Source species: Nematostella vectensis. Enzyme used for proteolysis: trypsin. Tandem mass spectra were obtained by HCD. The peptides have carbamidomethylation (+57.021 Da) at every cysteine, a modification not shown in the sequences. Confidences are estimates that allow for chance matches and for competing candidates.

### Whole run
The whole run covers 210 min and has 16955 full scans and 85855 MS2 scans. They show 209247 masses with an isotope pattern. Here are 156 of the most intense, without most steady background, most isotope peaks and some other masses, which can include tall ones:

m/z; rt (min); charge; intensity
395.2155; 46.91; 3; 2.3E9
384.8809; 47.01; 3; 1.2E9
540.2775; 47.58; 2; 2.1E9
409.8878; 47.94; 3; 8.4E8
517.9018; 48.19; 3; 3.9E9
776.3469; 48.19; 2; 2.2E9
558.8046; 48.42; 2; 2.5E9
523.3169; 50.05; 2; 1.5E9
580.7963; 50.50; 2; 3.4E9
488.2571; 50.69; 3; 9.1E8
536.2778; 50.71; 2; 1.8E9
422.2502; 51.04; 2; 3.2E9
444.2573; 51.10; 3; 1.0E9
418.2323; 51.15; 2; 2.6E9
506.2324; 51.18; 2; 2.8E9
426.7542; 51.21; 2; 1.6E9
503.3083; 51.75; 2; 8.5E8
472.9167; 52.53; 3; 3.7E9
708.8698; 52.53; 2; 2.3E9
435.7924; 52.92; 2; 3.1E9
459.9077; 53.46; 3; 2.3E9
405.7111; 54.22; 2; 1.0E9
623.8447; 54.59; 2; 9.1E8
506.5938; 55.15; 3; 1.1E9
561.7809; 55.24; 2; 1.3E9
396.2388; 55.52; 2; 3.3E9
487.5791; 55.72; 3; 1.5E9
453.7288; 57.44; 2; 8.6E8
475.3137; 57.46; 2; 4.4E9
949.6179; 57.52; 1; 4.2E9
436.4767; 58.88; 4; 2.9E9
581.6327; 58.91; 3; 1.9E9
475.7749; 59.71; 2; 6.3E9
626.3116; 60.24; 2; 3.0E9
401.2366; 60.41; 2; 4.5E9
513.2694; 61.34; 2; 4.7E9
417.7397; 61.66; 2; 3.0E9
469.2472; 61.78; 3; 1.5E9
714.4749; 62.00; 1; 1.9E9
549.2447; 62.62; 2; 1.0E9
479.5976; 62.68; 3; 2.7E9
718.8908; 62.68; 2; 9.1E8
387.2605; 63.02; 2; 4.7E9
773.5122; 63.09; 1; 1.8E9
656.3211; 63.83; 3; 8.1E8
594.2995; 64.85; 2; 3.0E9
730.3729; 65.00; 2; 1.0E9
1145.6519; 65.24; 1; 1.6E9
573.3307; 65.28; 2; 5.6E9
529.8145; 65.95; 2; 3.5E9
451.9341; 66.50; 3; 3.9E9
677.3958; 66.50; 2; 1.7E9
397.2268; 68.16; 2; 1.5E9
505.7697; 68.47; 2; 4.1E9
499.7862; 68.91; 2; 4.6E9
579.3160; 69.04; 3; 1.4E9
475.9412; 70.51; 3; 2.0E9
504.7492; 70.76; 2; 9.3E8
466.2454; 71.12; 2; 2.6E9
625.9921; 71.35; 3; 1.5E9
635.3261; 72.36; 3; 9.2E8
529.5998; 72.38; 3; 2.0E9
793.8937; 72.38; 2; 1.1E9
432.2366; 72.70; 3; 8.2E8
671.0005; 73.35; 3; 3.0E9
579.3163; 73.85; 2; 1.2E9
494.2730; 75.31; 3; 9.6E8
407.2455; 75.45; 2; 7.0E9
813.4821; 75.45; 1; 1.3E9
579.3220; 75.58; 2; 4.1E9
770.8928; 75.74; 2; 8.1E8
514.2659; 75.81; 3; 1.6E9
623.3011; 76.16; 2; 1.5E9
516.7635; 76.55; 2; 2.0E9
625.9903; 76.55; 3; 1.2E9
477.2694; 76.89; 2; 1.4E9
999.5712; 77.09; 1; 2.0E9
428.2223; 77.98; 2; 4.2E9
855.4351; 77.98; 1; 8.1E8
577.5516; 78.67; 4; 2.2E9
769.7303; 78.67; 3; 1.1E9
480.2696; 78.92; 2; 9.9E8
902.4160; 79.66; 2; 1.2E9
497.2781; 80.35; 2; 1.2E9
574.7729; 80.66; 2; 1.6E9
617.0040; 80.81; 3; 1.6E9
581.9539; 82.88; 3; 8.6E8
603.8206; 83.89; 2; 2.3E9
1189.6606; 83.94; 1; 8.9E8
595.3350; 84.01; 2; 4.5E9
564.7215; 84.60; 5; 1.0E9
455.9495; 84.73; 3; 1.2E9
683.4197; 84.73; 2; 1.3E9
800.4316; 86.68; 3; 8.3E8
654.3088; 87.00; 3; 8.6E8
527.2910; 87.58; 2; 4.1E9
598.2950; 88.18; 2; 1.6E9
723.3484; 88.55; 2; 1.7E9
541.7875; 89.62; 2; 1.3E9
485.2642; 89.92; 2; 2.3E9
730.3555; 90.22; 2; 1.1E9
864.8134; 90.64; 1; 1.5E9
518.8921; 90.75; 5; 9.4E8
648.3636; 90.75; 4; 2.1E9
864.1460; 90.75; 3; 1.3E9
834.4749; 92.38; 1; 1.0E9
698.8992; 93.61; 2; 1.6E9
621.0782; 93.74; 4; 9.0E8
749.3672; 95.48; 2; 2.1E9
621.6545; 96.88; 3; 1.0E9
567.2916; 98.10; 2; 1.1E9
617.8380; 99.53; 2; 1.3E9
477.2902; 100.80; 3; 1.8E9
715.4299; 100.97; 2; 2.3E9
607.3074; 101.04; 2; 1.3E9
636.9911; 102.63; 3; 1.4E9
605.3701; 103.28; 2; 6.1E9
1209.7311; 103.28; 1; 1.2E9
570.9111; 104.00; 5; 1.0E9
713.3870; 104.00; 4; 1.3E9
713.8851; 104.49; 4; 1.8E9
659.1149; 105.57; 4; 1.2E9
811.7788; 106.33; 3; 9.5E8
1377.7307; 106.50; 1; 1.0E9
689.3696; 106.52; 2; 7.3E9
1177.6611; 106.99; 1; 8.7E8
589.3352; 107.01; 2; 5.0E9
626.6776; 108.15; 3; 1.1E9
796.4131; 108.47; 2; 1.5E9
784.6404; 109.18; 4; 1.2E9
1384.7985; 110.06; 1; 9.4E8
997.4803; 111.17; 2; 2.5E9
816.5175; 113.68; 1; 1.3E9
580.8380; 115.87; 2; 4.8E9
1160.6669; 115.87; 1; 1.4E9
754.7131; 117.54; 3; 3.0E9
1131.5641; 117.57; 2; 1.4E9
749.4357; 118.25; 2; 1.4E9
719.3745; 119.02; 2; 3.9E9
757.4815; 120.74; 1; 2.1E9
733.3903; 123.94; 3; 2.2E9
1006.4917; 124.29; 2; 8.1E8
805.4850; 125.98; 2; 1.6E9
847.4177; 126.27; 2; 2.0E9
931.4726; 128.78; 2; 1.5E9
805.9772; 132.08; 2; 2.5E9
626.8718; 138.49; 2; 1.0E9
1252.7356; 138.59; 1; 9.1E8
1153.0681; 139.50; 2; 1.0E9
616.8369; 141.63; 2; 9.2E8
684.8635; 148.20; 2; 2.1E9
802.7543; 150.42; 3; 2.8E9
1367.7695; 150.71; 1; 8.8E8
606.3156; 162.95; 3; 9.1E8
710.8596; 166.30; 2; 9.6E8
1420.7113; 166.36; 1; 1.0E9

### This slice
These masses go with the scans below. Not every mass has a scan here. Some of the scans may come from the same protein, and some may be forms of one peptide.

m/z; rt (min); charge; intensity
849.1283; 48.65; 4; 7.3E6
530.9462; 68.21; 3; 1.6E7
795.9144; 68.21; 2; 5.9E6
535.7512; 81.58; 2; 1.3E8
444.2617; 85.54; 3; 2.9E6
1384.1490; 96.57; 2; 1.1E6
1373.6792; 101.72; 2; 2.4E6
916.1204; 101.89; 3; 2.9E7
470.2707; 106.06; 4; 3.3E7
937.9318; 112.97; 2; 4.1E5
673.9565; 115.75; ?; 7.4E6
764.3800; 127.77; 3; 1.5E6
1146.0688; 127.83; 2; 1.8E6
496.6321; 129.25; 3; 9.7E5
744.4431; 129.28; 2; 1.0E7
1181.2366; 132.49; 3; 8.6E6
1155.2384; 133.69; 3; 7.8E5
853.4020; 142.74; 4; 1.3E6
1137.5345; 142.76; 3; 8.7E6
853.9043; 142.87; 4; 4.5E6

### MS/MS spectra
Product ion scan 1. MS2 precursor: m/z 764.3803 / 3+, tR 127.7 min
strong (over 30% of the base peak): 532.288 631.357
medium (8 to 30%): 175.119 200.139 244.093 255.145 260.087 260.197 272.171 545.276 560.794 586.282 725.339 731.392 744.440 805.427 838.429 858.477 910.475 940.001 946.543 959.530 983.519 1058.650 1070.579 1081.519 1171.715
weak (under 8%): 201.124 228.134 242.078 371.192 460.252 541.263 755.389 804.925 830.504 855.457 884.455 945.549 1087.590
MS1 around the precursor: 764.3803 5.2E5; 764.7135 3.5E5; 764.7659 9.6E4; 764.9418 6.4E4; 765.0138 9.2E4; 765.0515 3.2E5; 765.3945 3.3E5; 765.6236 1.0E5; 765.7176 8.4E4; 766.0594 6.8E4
Ions assigned: y1 +R = 175.119 | y2 +P = 272.171 | y4 +PY = 532.288 | y5 +V = 631.357 | y6 +L = 744.440 | y7 +N = 858.477 | y8 +T = 959.530 | y9 +Q = 1087.590 | b3 +DGS = 260.087 | b6 +LNV = 586.282 | y2-NH3 = 255.145 | b3-H2O = 242.078 | internal LN-CO = 200.139 | internal SL = 201.124 | internal LN = 228.134 | internal NE = 244.093
Best candidate: DGSLNVDLNEFQTNLVPYPR, almost certain
Source protein: a variant or close relative of Tubulin alpha chain (NEMVEDRAFT_v1g244590, A7SDY3)

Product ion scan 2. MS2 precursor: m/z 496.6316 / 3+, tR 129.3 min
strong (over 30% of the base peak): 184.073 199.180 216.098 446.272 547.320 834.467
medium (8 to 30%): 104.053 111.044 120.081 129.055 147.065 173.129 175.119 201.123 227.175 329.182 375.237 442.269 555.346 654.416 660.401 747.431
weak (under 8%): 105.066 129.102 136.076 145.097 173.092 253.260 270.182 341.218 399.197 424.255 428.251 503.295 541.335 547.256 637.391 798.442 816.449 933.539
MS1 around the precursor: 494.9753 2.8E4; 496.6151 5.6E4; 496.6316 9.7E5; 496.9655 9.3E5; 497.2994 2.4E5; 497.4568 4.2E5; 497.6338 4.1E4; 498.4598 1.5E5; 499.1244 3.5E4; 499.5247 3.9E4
Ions assigned: y1 +R = 175.119 | y3 +SL = 375.237 | y4 +A = 446.272 | y5 +T = 547.320 | y6 +I = 660.401 | y7 +S = 747.431 | y8 +S = 834.467 | y9 +V = 933.539 | b2 +LI = 227.175 | b4 +SQ = 442.269 | b5 +L = 555.346 | b6 +V = 654.416 | y8-H2O = 816.449 | b4-H2O = 424.255 | b6-NH3 = 637.391 | a2 = 199.180 | internal TA-CO = 145.097 | internal TA = 173.092 | internal IS-CO = 173.129 | internal IS = 201.123 | internal SQ = 216.098 | internal ISQ = 329.182 | internal QLV = 341.218 | internal SQLV = 428.251
Best candidate: LISQLVSSITASLR, almost certain
Source protein: a variant or close relative of Tubulin alpha chain (NEMVEDRAFT_v1g244590, A7SDY3)

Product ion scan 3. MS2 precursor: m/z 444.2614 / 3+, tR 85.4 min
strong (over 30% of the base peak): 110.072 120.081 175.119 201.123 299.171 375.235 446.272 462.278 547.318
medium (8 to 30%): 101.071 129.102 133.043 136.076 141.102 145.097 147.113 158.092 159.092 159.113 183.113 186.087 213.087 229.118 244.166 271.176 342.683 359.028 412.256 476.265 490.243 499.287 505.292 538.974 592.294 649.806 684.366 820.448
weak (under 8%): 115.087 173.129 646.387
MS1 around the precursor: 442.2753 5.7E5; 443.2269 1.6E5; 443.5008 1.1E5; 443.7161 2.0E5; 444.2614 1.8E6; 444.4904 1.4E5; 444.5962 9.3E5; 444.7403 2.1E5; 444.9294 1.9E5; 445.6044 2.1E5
Ions assigned: y1 +R = 175.119 | y3 +SL = 375.235 | y4 +A = 446.272 | y5 +T = 547.318 | y6 +V = 646.387 | y8 +SS = 820.448 | b3 +IGQ = 299.171 | b4 +I = 412.256 | y1-NH3 = 158.092 | a3 = 271.176 | imm(Q) = 101.071
Best candidate: IGQIVSSVTASLR, almost certain
Source protein: a variant or close relative of Tubulin alpha chain (NEMVEDRAFT_v1g244590, A7SDY3)

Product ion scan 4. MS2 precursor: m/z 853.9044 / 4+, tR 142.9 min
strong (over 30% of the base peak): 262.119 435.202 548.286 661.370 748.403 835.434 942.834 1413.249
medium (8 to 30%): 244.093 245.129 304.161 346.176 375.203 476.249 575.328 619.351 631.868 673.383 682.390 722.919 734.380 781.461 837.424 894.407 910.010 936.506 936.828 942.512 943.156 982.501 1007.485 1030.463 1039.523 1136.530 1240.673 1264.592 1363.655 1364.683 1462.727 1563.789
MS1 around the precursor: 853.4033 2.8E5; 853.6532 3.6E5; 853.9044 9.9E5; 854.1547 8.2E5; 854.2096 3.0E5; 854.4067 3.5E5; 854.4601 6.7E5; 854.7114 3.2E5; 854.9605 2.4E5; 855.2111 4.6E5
Ions assigned: y2 +ER = 304.161 | y3 +M = 435.202 | y4 +L = 548.286 | y5 +L = 661.370 | y6 +S = 748.403 | y7 +S = 835.434 | y8 +F = 982.501 | y9 +G = 1039.523 | b10 = 1030.463 | internal DQ = 244.093 | internal FGG = 262.119
Best candidate: LADQCSGLQGFFIFHSFGGGTGSGFSSLLMER via the M+2 peak, highly likely
Source protein: a variant or close relative of Tubulin alpha chain (NEMVEDRAFT_v1g244590, A7SDY3)

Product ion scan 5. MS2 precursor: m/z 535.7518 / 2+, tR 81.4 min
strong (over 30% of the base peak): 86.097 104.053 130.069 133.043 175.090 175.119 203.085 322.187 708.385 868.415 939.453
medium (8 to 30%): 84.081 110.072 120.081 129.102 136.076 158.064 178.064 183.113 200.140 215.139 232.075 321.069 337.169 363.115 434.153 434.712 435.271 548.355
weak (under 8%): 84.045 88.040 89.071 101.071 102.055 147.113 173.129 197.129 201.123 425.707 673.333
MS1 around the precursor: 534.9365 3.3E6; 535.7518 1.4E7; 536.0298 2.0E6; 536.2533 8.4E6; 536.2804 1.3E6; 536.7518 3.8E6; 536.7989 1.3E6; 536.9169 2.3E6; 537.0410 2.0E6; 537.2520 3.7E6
Ions assigned: y1 +R = 175.119 | y2 +F = 322.187 | y3 +L = 435.271 | y4 +L = 548.355 | y5 +C = 708.385 | y6 +C = 868.415 | y6++ = 434.712 | y7 +A = 939.453 | b2 +MA = 203.085 | b3 +C = 363.115 | a2 = 175.090 | internal AC = 232.075 | internal CC = 321.069 | internal CCL = 434.153 | imm(L/I) = 86.097 | imm(M) = 104.053 | imm(F) = 120.081 | imm(C(cam)) = 133.043
Best candidate: MACCLLFR, almost certain
Source protein: a variant or close relative of Tubulin alpha chain (NEMVEDRAFT_v1g244590, A7SDY3)

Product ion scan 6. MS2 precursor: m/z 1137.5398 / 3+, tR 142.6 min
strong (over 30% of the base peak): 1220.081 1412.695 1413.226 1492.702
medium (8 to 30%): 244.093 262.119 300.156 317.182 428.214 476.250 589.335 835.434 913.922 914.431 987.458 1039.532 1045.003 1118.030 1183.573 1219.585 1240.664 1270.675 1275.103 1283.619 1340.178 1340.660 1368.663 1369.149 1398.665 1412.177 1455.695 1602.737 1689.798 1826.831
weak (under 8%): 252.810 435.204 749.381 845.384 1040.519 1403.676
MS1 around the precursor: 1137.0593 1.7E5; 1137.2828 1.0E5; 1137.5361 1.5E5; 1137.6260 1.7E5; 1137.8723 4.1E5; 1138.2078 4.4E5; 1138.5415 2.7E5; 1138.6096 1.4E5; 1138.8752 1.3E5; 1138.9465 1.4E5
Ions assigned: y3 +MER = 435.204 | y7 = 835.434 | y9 +GF = 1039.532 | y11 +GS = 1183.573 | y14 +GGT = 1398.665 | y15 +G = 1455.695 | y16 +F = 1602.737 | y17 +S = 1689.798 | y18 +H = 1826.831 | y18++ = 913.922 | y19++ +F = 987.458 | y23++ = 1219.585 | y24++ +Q = 1283.619 | y25++ +L = 1340.178 | y26++ +G = 1368.663 | y27++ +S = 1412.177 | b3 +LAD = 300.156 | b4 +Q = 428.214 | b8 = 845.384 | y24-NH3++ = 1275.103 | y27-NH3++ = 1403.676 | internal DQ = 244.093 | internal FGG = 262.119 | y18++ iso1 = 914.431 | y23++ iso1 = 1220.081
Best candidate: LADQCSGLQGFFIFHSFGGGTGSGFSSLLMER, almost certain
Source protein: a variant or close relative of Tubulin alpha chain (NEMVEDRAFT_v1g244590, A7SDY3)

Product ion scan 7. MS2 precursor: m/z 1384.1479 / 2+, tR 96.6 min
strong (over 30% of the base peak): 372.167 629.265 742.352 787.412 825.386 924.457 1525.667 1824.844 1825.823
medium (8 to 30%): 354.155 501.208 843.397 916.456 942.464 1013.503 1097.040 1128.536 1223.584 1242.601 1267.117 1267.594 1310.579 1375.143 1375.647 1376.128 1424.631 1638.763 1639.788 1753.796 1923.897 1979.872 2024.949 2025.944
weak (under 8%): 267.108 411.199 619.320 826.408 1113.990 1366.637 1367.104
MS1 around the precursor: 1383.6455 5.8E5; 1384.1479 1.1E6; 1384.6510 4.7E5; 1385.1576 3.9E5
Ions assigned: y5 = 619.320 | y7 +PA = 787.412 | y8 +E = 916.456 | y11 +SCF = 1310.579 | y12 +N = 1424.631 | y13 +T = 1525.667 | y14 +I = 1638.763 | y15 +D = 1753.796 | y16 +A = 1824.844 | y17 +V = 1923.897 | y18 +T = 2024.949 | b3 +AYH = 372.167 | b4 +E = 501.208 | b5 +Q = 629.265 | b6 +L = 742.352 | b7 +T = 843.397 | b8 +V = 942.464 | b9 +A = 1013.503 | b10 +D = 1128.536 | b17 = 1979.872 | b3-H2O = 354.155 | b7-H2O = 825.386 | b8-H2O = 924.457 | b11-H2O = 1223.584 | p-NH3++ = 1375.143 | internal HE = 267.108 | internal PANQ = 411.199 | p-NH3++ iso1 = 1375.647 | y18 iso1 = 2025.944
Best candidate: AYHEQLTVADITNSCFEPANQMVK via the M+1 peak, highly likely
Source protein: a variant or close relative of Tubulin alpha chain (NEMVEDRAFT_v1g244590, A7SDY3)

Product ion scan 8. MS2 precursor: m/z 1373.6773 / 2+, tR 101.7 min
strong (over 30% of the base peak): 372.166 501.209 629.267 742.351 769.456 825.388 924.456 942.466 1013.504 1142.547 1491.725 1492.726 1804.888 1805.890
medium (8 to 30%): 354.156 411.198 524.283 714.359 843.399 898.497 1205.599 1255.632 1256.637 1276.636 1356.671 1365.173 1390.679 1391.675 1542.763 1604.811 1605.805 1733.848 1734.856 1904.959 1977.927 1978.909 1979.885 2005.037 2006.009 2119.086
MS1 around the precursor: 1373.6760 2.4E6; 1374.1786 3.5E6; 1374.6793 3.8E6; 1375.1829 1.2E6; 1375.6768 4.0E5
Ions assigned: y7 = 769.456 | y8 +E = 898.497 | y10 +CF = 1205.599 | y11 +A = 1276.636 | y12 +N = 1390.679 | y13 +T = 1491.725 | y14 +I = 1604.811 | y15 +E = 1733.848 | y16 +A = 1804.888 | y22++ = 1256.637 | b3 +AYH = 372.166 | b4 +E = 501.209 | b5 +Q = 629.267 | b6 +L = 742.351 | b7 +T = 843.399 | b8 +V = 942.466 | b9 +A = 1013.504 | b10 +E = 1142.547 | b11 +I = 1255.632 | b12 +T = 1356.671 | b3-H2O = 354.156 | b7-H2O = 825.388 | b8-H2O = 924.456 | a6 = 714.359 | p-NH3++ = 1365.173 | internal PANQ = 411.198 | internal PANQL = 524.283 | y12 iso1 = 1391.675 | y13 iso1 = 1492.726 | y14 iso1 = 1605.805 | y15 iso1 = 1734.856 | y16 iso1 = 1805.890
Best candidate: AYHEQLTVAEITNACFEPANQLVK, almost certain
Source protein: a variant or close relative of Tubulin alpha chain (NEMVEDRAFT_v1g244590, A7SDY3)

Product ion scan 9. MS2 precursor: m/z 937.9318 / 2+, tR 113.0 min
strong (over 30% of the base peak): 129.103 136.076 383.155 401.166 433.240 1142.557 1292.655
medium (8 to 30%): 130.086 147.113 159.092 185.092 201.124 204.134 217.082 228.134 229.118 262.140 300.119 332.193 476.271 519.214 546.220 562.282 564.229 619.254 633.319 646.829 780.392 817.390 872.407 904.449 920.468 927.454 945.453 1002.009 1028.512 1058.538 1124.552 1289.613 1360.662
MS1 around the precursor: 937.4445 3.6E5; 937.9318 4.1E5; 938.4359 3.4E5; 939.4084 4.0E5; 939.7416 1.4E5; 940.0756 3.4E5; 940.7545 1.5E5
Ions assigned: y1 +K = 147.113 | y2 +G = 204.134 | y4 +GA = 332.193 | y5 +T = 433.240 | y6 +E = 562.282 | y7 +A = 633.319 | y8 +F = 780.392 | y9 +F = 927.454 | y10 +T = 1028.512 | y11 +N = 1142.557 | y12 +F = 1289.613 | y13 +A = 1360.662 | b3 +IGG = 228.134 | y1-H2O = 129.103 | y1-NH3 = 130.086
Best candidate: IGGGDDAFNTFFAETGAGK, almost certain
Source protein: a variant or close relative of Tubulin alpha chain (NEMVEDRAFT_v1g244590, A7SDY3)

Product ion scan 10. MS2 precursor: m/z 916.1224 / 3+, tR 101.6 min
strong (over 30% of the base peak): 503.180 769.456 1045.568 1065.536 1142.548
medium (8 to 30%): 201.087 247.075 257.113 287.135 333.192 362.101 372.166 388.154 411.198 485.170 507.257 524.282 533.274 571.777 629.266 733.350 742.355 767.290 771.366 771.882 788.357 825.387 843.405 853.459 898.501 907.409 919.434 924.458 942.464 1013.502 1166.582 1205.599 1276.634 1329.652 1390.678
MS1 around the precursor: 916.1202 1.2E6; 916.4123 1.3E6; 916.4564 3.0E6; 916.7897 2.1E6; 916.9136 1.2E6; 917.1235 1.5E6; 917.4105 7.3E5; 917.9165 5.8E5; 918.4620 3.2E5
Same neutral mass as scan 8, in a different charge state and at about the same time. The peaks in common include that scan's b8, b9, b10, y7, y8, y10, y11 and y12.
Ions assigned: y7 = 769.456 | y8 +E = 898.501 | y9 +F = 1045.568 | y10 +C = 1205.599 | y11 +A = 1276.634 | y12 +N = 1390.678 | b3 +AYH = 372.166 | b5 +EQ = 629.266 | b6 +L = 742.355 | b7 +T = 843.405 | b8 +V = 942.464 | b9 +A = 1013.502 | b9++ = 507.257 | b10 +E = 1142.548 | b10++ = 571.777 | y23-NH3++ = 1329.652 | b7-H2O = 825.387 | b8-H2O = 924.458 | internal AE = 201.087 | internal TNA = 287.135 | internal PANQ = 411.198 | internal PANQL = 524.282
Best candidate: AYHEQLTVAEITNACFEPANQLVK, almost certain
Source protein: a variant or close relative of Tubulin alpha chain (NEMVEDRAFT_v1g244590, A7SDY3)

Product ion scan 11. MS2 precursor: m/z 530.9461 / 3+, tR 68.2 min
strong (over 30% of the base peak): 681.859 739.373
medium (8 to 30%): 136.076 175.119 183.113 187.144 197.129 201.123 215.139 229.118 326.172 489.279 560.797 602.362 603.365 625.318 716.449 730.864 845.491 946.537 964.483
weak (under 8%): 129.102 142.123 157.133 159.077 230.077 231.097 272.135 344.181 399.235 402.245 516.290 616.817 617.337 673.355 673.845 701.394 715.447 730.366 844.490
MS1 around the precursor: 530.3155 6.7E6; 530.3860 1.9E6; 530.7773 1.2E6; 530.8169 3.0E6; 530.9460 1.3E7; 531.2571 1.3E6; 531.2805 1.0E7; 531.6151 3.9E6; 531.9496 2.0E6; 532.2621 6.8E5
Ions assigned: y1 +R = 175.119 | y3 +LN = 402.245 | y4 +N = 516.290 | y5 +T = 617.337 | y8 +PSY = 964.483 | y9++ +R = 560.797 | y10++ +E = 625.318 | y11++ +I = 681.859 | y12++ +D = 739.373 | b2 +LD = 229.118 | y2-NH3 = 272.135 | y12-H2O++ = 730.366 | y12-NH3++ = 730.864 | a2 = 201.123 | internal IER = 399.235 | imm(Y) = 136.076
Best candidate: LDIERPSYTNLNR, almost certain
Source protein: a variant or close relative of Tubulin alpha chain (NEMVEDRAFT_v1g244590, A7SDY3)

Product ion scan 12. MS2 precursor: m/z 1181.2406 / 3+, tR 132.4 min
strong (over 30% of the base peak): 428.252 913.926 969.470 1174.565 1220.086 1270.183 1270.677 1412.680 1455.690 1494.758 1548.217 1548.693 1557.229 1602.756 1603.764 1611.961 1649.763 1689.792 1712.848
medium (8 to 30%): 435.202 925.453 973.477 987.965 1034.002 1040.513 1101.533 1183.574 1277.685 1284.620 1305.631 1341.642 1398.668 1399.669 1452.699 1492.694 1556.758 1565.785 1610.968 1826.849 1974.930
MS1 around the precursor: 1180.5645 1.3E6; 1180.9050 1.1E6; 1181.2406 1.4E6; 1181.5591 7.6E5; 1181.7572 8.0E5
Ions assigned: y3 +MER = 435.202 | y11 = 1183.574 | y12 +T = 1284.620 | y13 +G = 1341.642 | y14 +G = 1398.668 | y15 +G = 1455.690 | y16 +F = 1602.756 | y17 +S = 1689.792 | y18 +H = 1826.849 | y18++ = 913.926 | b4 = 428.252 | b9 = 973.477 | b10 +Q = 1101.533 | b12 +GF = 1305.631 | b13 +F = 1452.699 | b14 +I = 1565.785 | b15 +F = 1712.848 | b16++ +H = 925.453 | b18-NH3++ = 1034.002 | p-NH3+++ = 1174.565 | y14 iso1 = 1399.669 | y16 iso1 = 1603.764
Best candidate: KLADQCSGLQGFFIFHSFGGGTGSGFSSLLMER via the M+3 peak, highly likely
Source protein: a variant or close relative of Tubulin alpha chain (NEMVEDRAFT_v1g244590, A7SDY3)

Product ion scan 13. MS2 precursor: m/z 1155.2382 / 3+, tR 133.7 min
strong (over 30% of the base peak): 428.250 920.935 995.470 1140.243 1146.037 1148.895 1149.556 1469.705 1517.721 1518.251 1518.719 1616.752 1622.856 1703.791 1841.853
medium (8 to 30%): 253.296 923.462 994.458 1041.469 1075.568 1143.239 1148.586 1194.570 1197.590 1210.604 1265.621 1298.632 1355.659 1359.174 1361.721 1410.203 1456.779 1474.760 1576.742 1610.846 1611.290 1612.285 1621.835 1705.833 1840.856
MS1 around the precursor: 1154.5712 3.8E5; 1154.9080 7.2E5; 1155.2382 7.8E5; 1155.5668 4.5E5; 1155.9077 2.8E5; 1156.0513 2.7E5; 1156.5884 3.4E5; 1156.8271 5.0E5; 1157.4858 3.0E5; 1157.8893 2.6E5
Ions assigned: y11 = 1197.590 | y12 +T = 1298.632 | y13 +G = 1355.659 | y15 +GG = 1469.705 | y16 +F = 1616.752 | y17 +S = 1703.791 | y18 +H = 1840.856 | y18++ = 920.935 | y19++ +F = 994.458 | y29++ = 1517.721 | b4 = 428.250 | b14 = 1474.760 | b15 +F = 1621.835 | b17++ +HS = 923.462 | b14-H2O = 1456.779 | p-NH3+++ = 1148.895 | y18 iso1 = 1841.853
Best candidate: KLADGCTGLQGFLIFHSFGGGTGSGFTSLLMER via the M+2 peak, highly likely
Source protein: a variant or close relative of Tubulin alpha chain (NEMVEDRAFT_v1g244590, A7SDY3)

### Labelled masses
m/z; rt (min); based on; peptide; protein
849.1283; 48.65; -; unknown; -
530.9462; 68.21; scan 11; LDIERPSYTNLNR; a variant or close relative of Tubulin alpha chain (A7SDY3)
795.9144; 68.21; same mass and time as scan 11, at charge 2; LDIERPSYTNLNR; a variant or close relative of Tubulin alpha chain (A7SDY3)
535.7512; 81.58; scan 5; MACCLLFR; a variant or close relative of Tubulin alpha chain (A7SDY3)
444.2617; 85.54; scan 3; IGQIVSSVTASLR; a variant or close relative of Tubulin alpha chain (A7SDY3)
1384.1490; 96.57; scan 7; AYHEQLTVADITNSCFEPANQMVK via the M+1 peak; a variant or close relative of Tubulin alpha chain (A7SDY3)
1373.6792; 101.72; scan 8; AYHEQLTVAEITNACFEPANQLVK; a variant or close relative of Tubulin alpha chain (A7SDY3)
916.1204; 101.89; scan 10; AYHEQLTVAEITNACFEPANQLVK; a variant or close relative of Tubulin alpha chain (A7SDY3)
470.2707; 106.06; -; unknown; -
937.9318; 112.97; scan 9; IGGGDDAFNTFFAETGAGK; a variant or close relative of Tubulin alpha chain (A7SDY3)
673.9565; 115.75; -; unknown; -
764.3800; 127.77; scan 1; DGSLNVDLNEFQTNLVPYPR; a variant or close relative of Tubulin alpha chain (A7SDY3)
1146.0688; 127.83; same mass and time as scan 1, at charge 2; DGSLNVDLNEFQTNLVPYPR; a variant or close relative of Tubulin alpha chain (A7SDY3)
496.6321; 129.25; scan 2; LISQLVSSITASLR; a variant or close relative of Tubulin alpha chain (A7SDY3)
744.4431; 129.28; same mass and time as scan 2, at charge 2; LISQLVSSITASLR; a variant or close relative of Tubulin alpha chain (A7SDY3)
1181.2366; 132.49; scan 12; KLADQCSGLQGFFIFHSFGGGTGSGFSSLLMER via the M+3 peak; a variant or close relative of Tubulin alpha chain (A7SDY3)
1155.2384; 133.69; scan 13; KLADGCTGLQGFLIFHSFGGGTGSGFTSLLMER via the M+2 peak; a variant or close relative of Tubulin alpha chain (A7SDY3)
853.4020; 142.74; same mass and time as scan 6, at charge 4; LADQCSGLQGFFIFHSFGGGTGSGFSSLLMER; a variant or close relative of Tubulin alpha chain (A7SDY3)
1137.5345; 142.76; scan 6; LADQCSGLQGFFIFHSFGGGTGSGFSSLLMER; a variant or close relative of Tubulin alpha chain (A7SDY3)
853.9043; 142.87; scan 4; LADQCSGLQGFFIFHSFGGGTGSGFSSLLMER via the M+2 peak; a variant or close relative of Tubulin alpha chain (A7SDY3)

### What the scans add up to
- Scans 1, 2, 3, 4, 5, 6, 7, 8, 9, 10, 11, 12 and 13: 11 peptides of Tubulin alpha chain (NEMVEDRAFT_v1g244590, A7SDY3) or of its close relatives.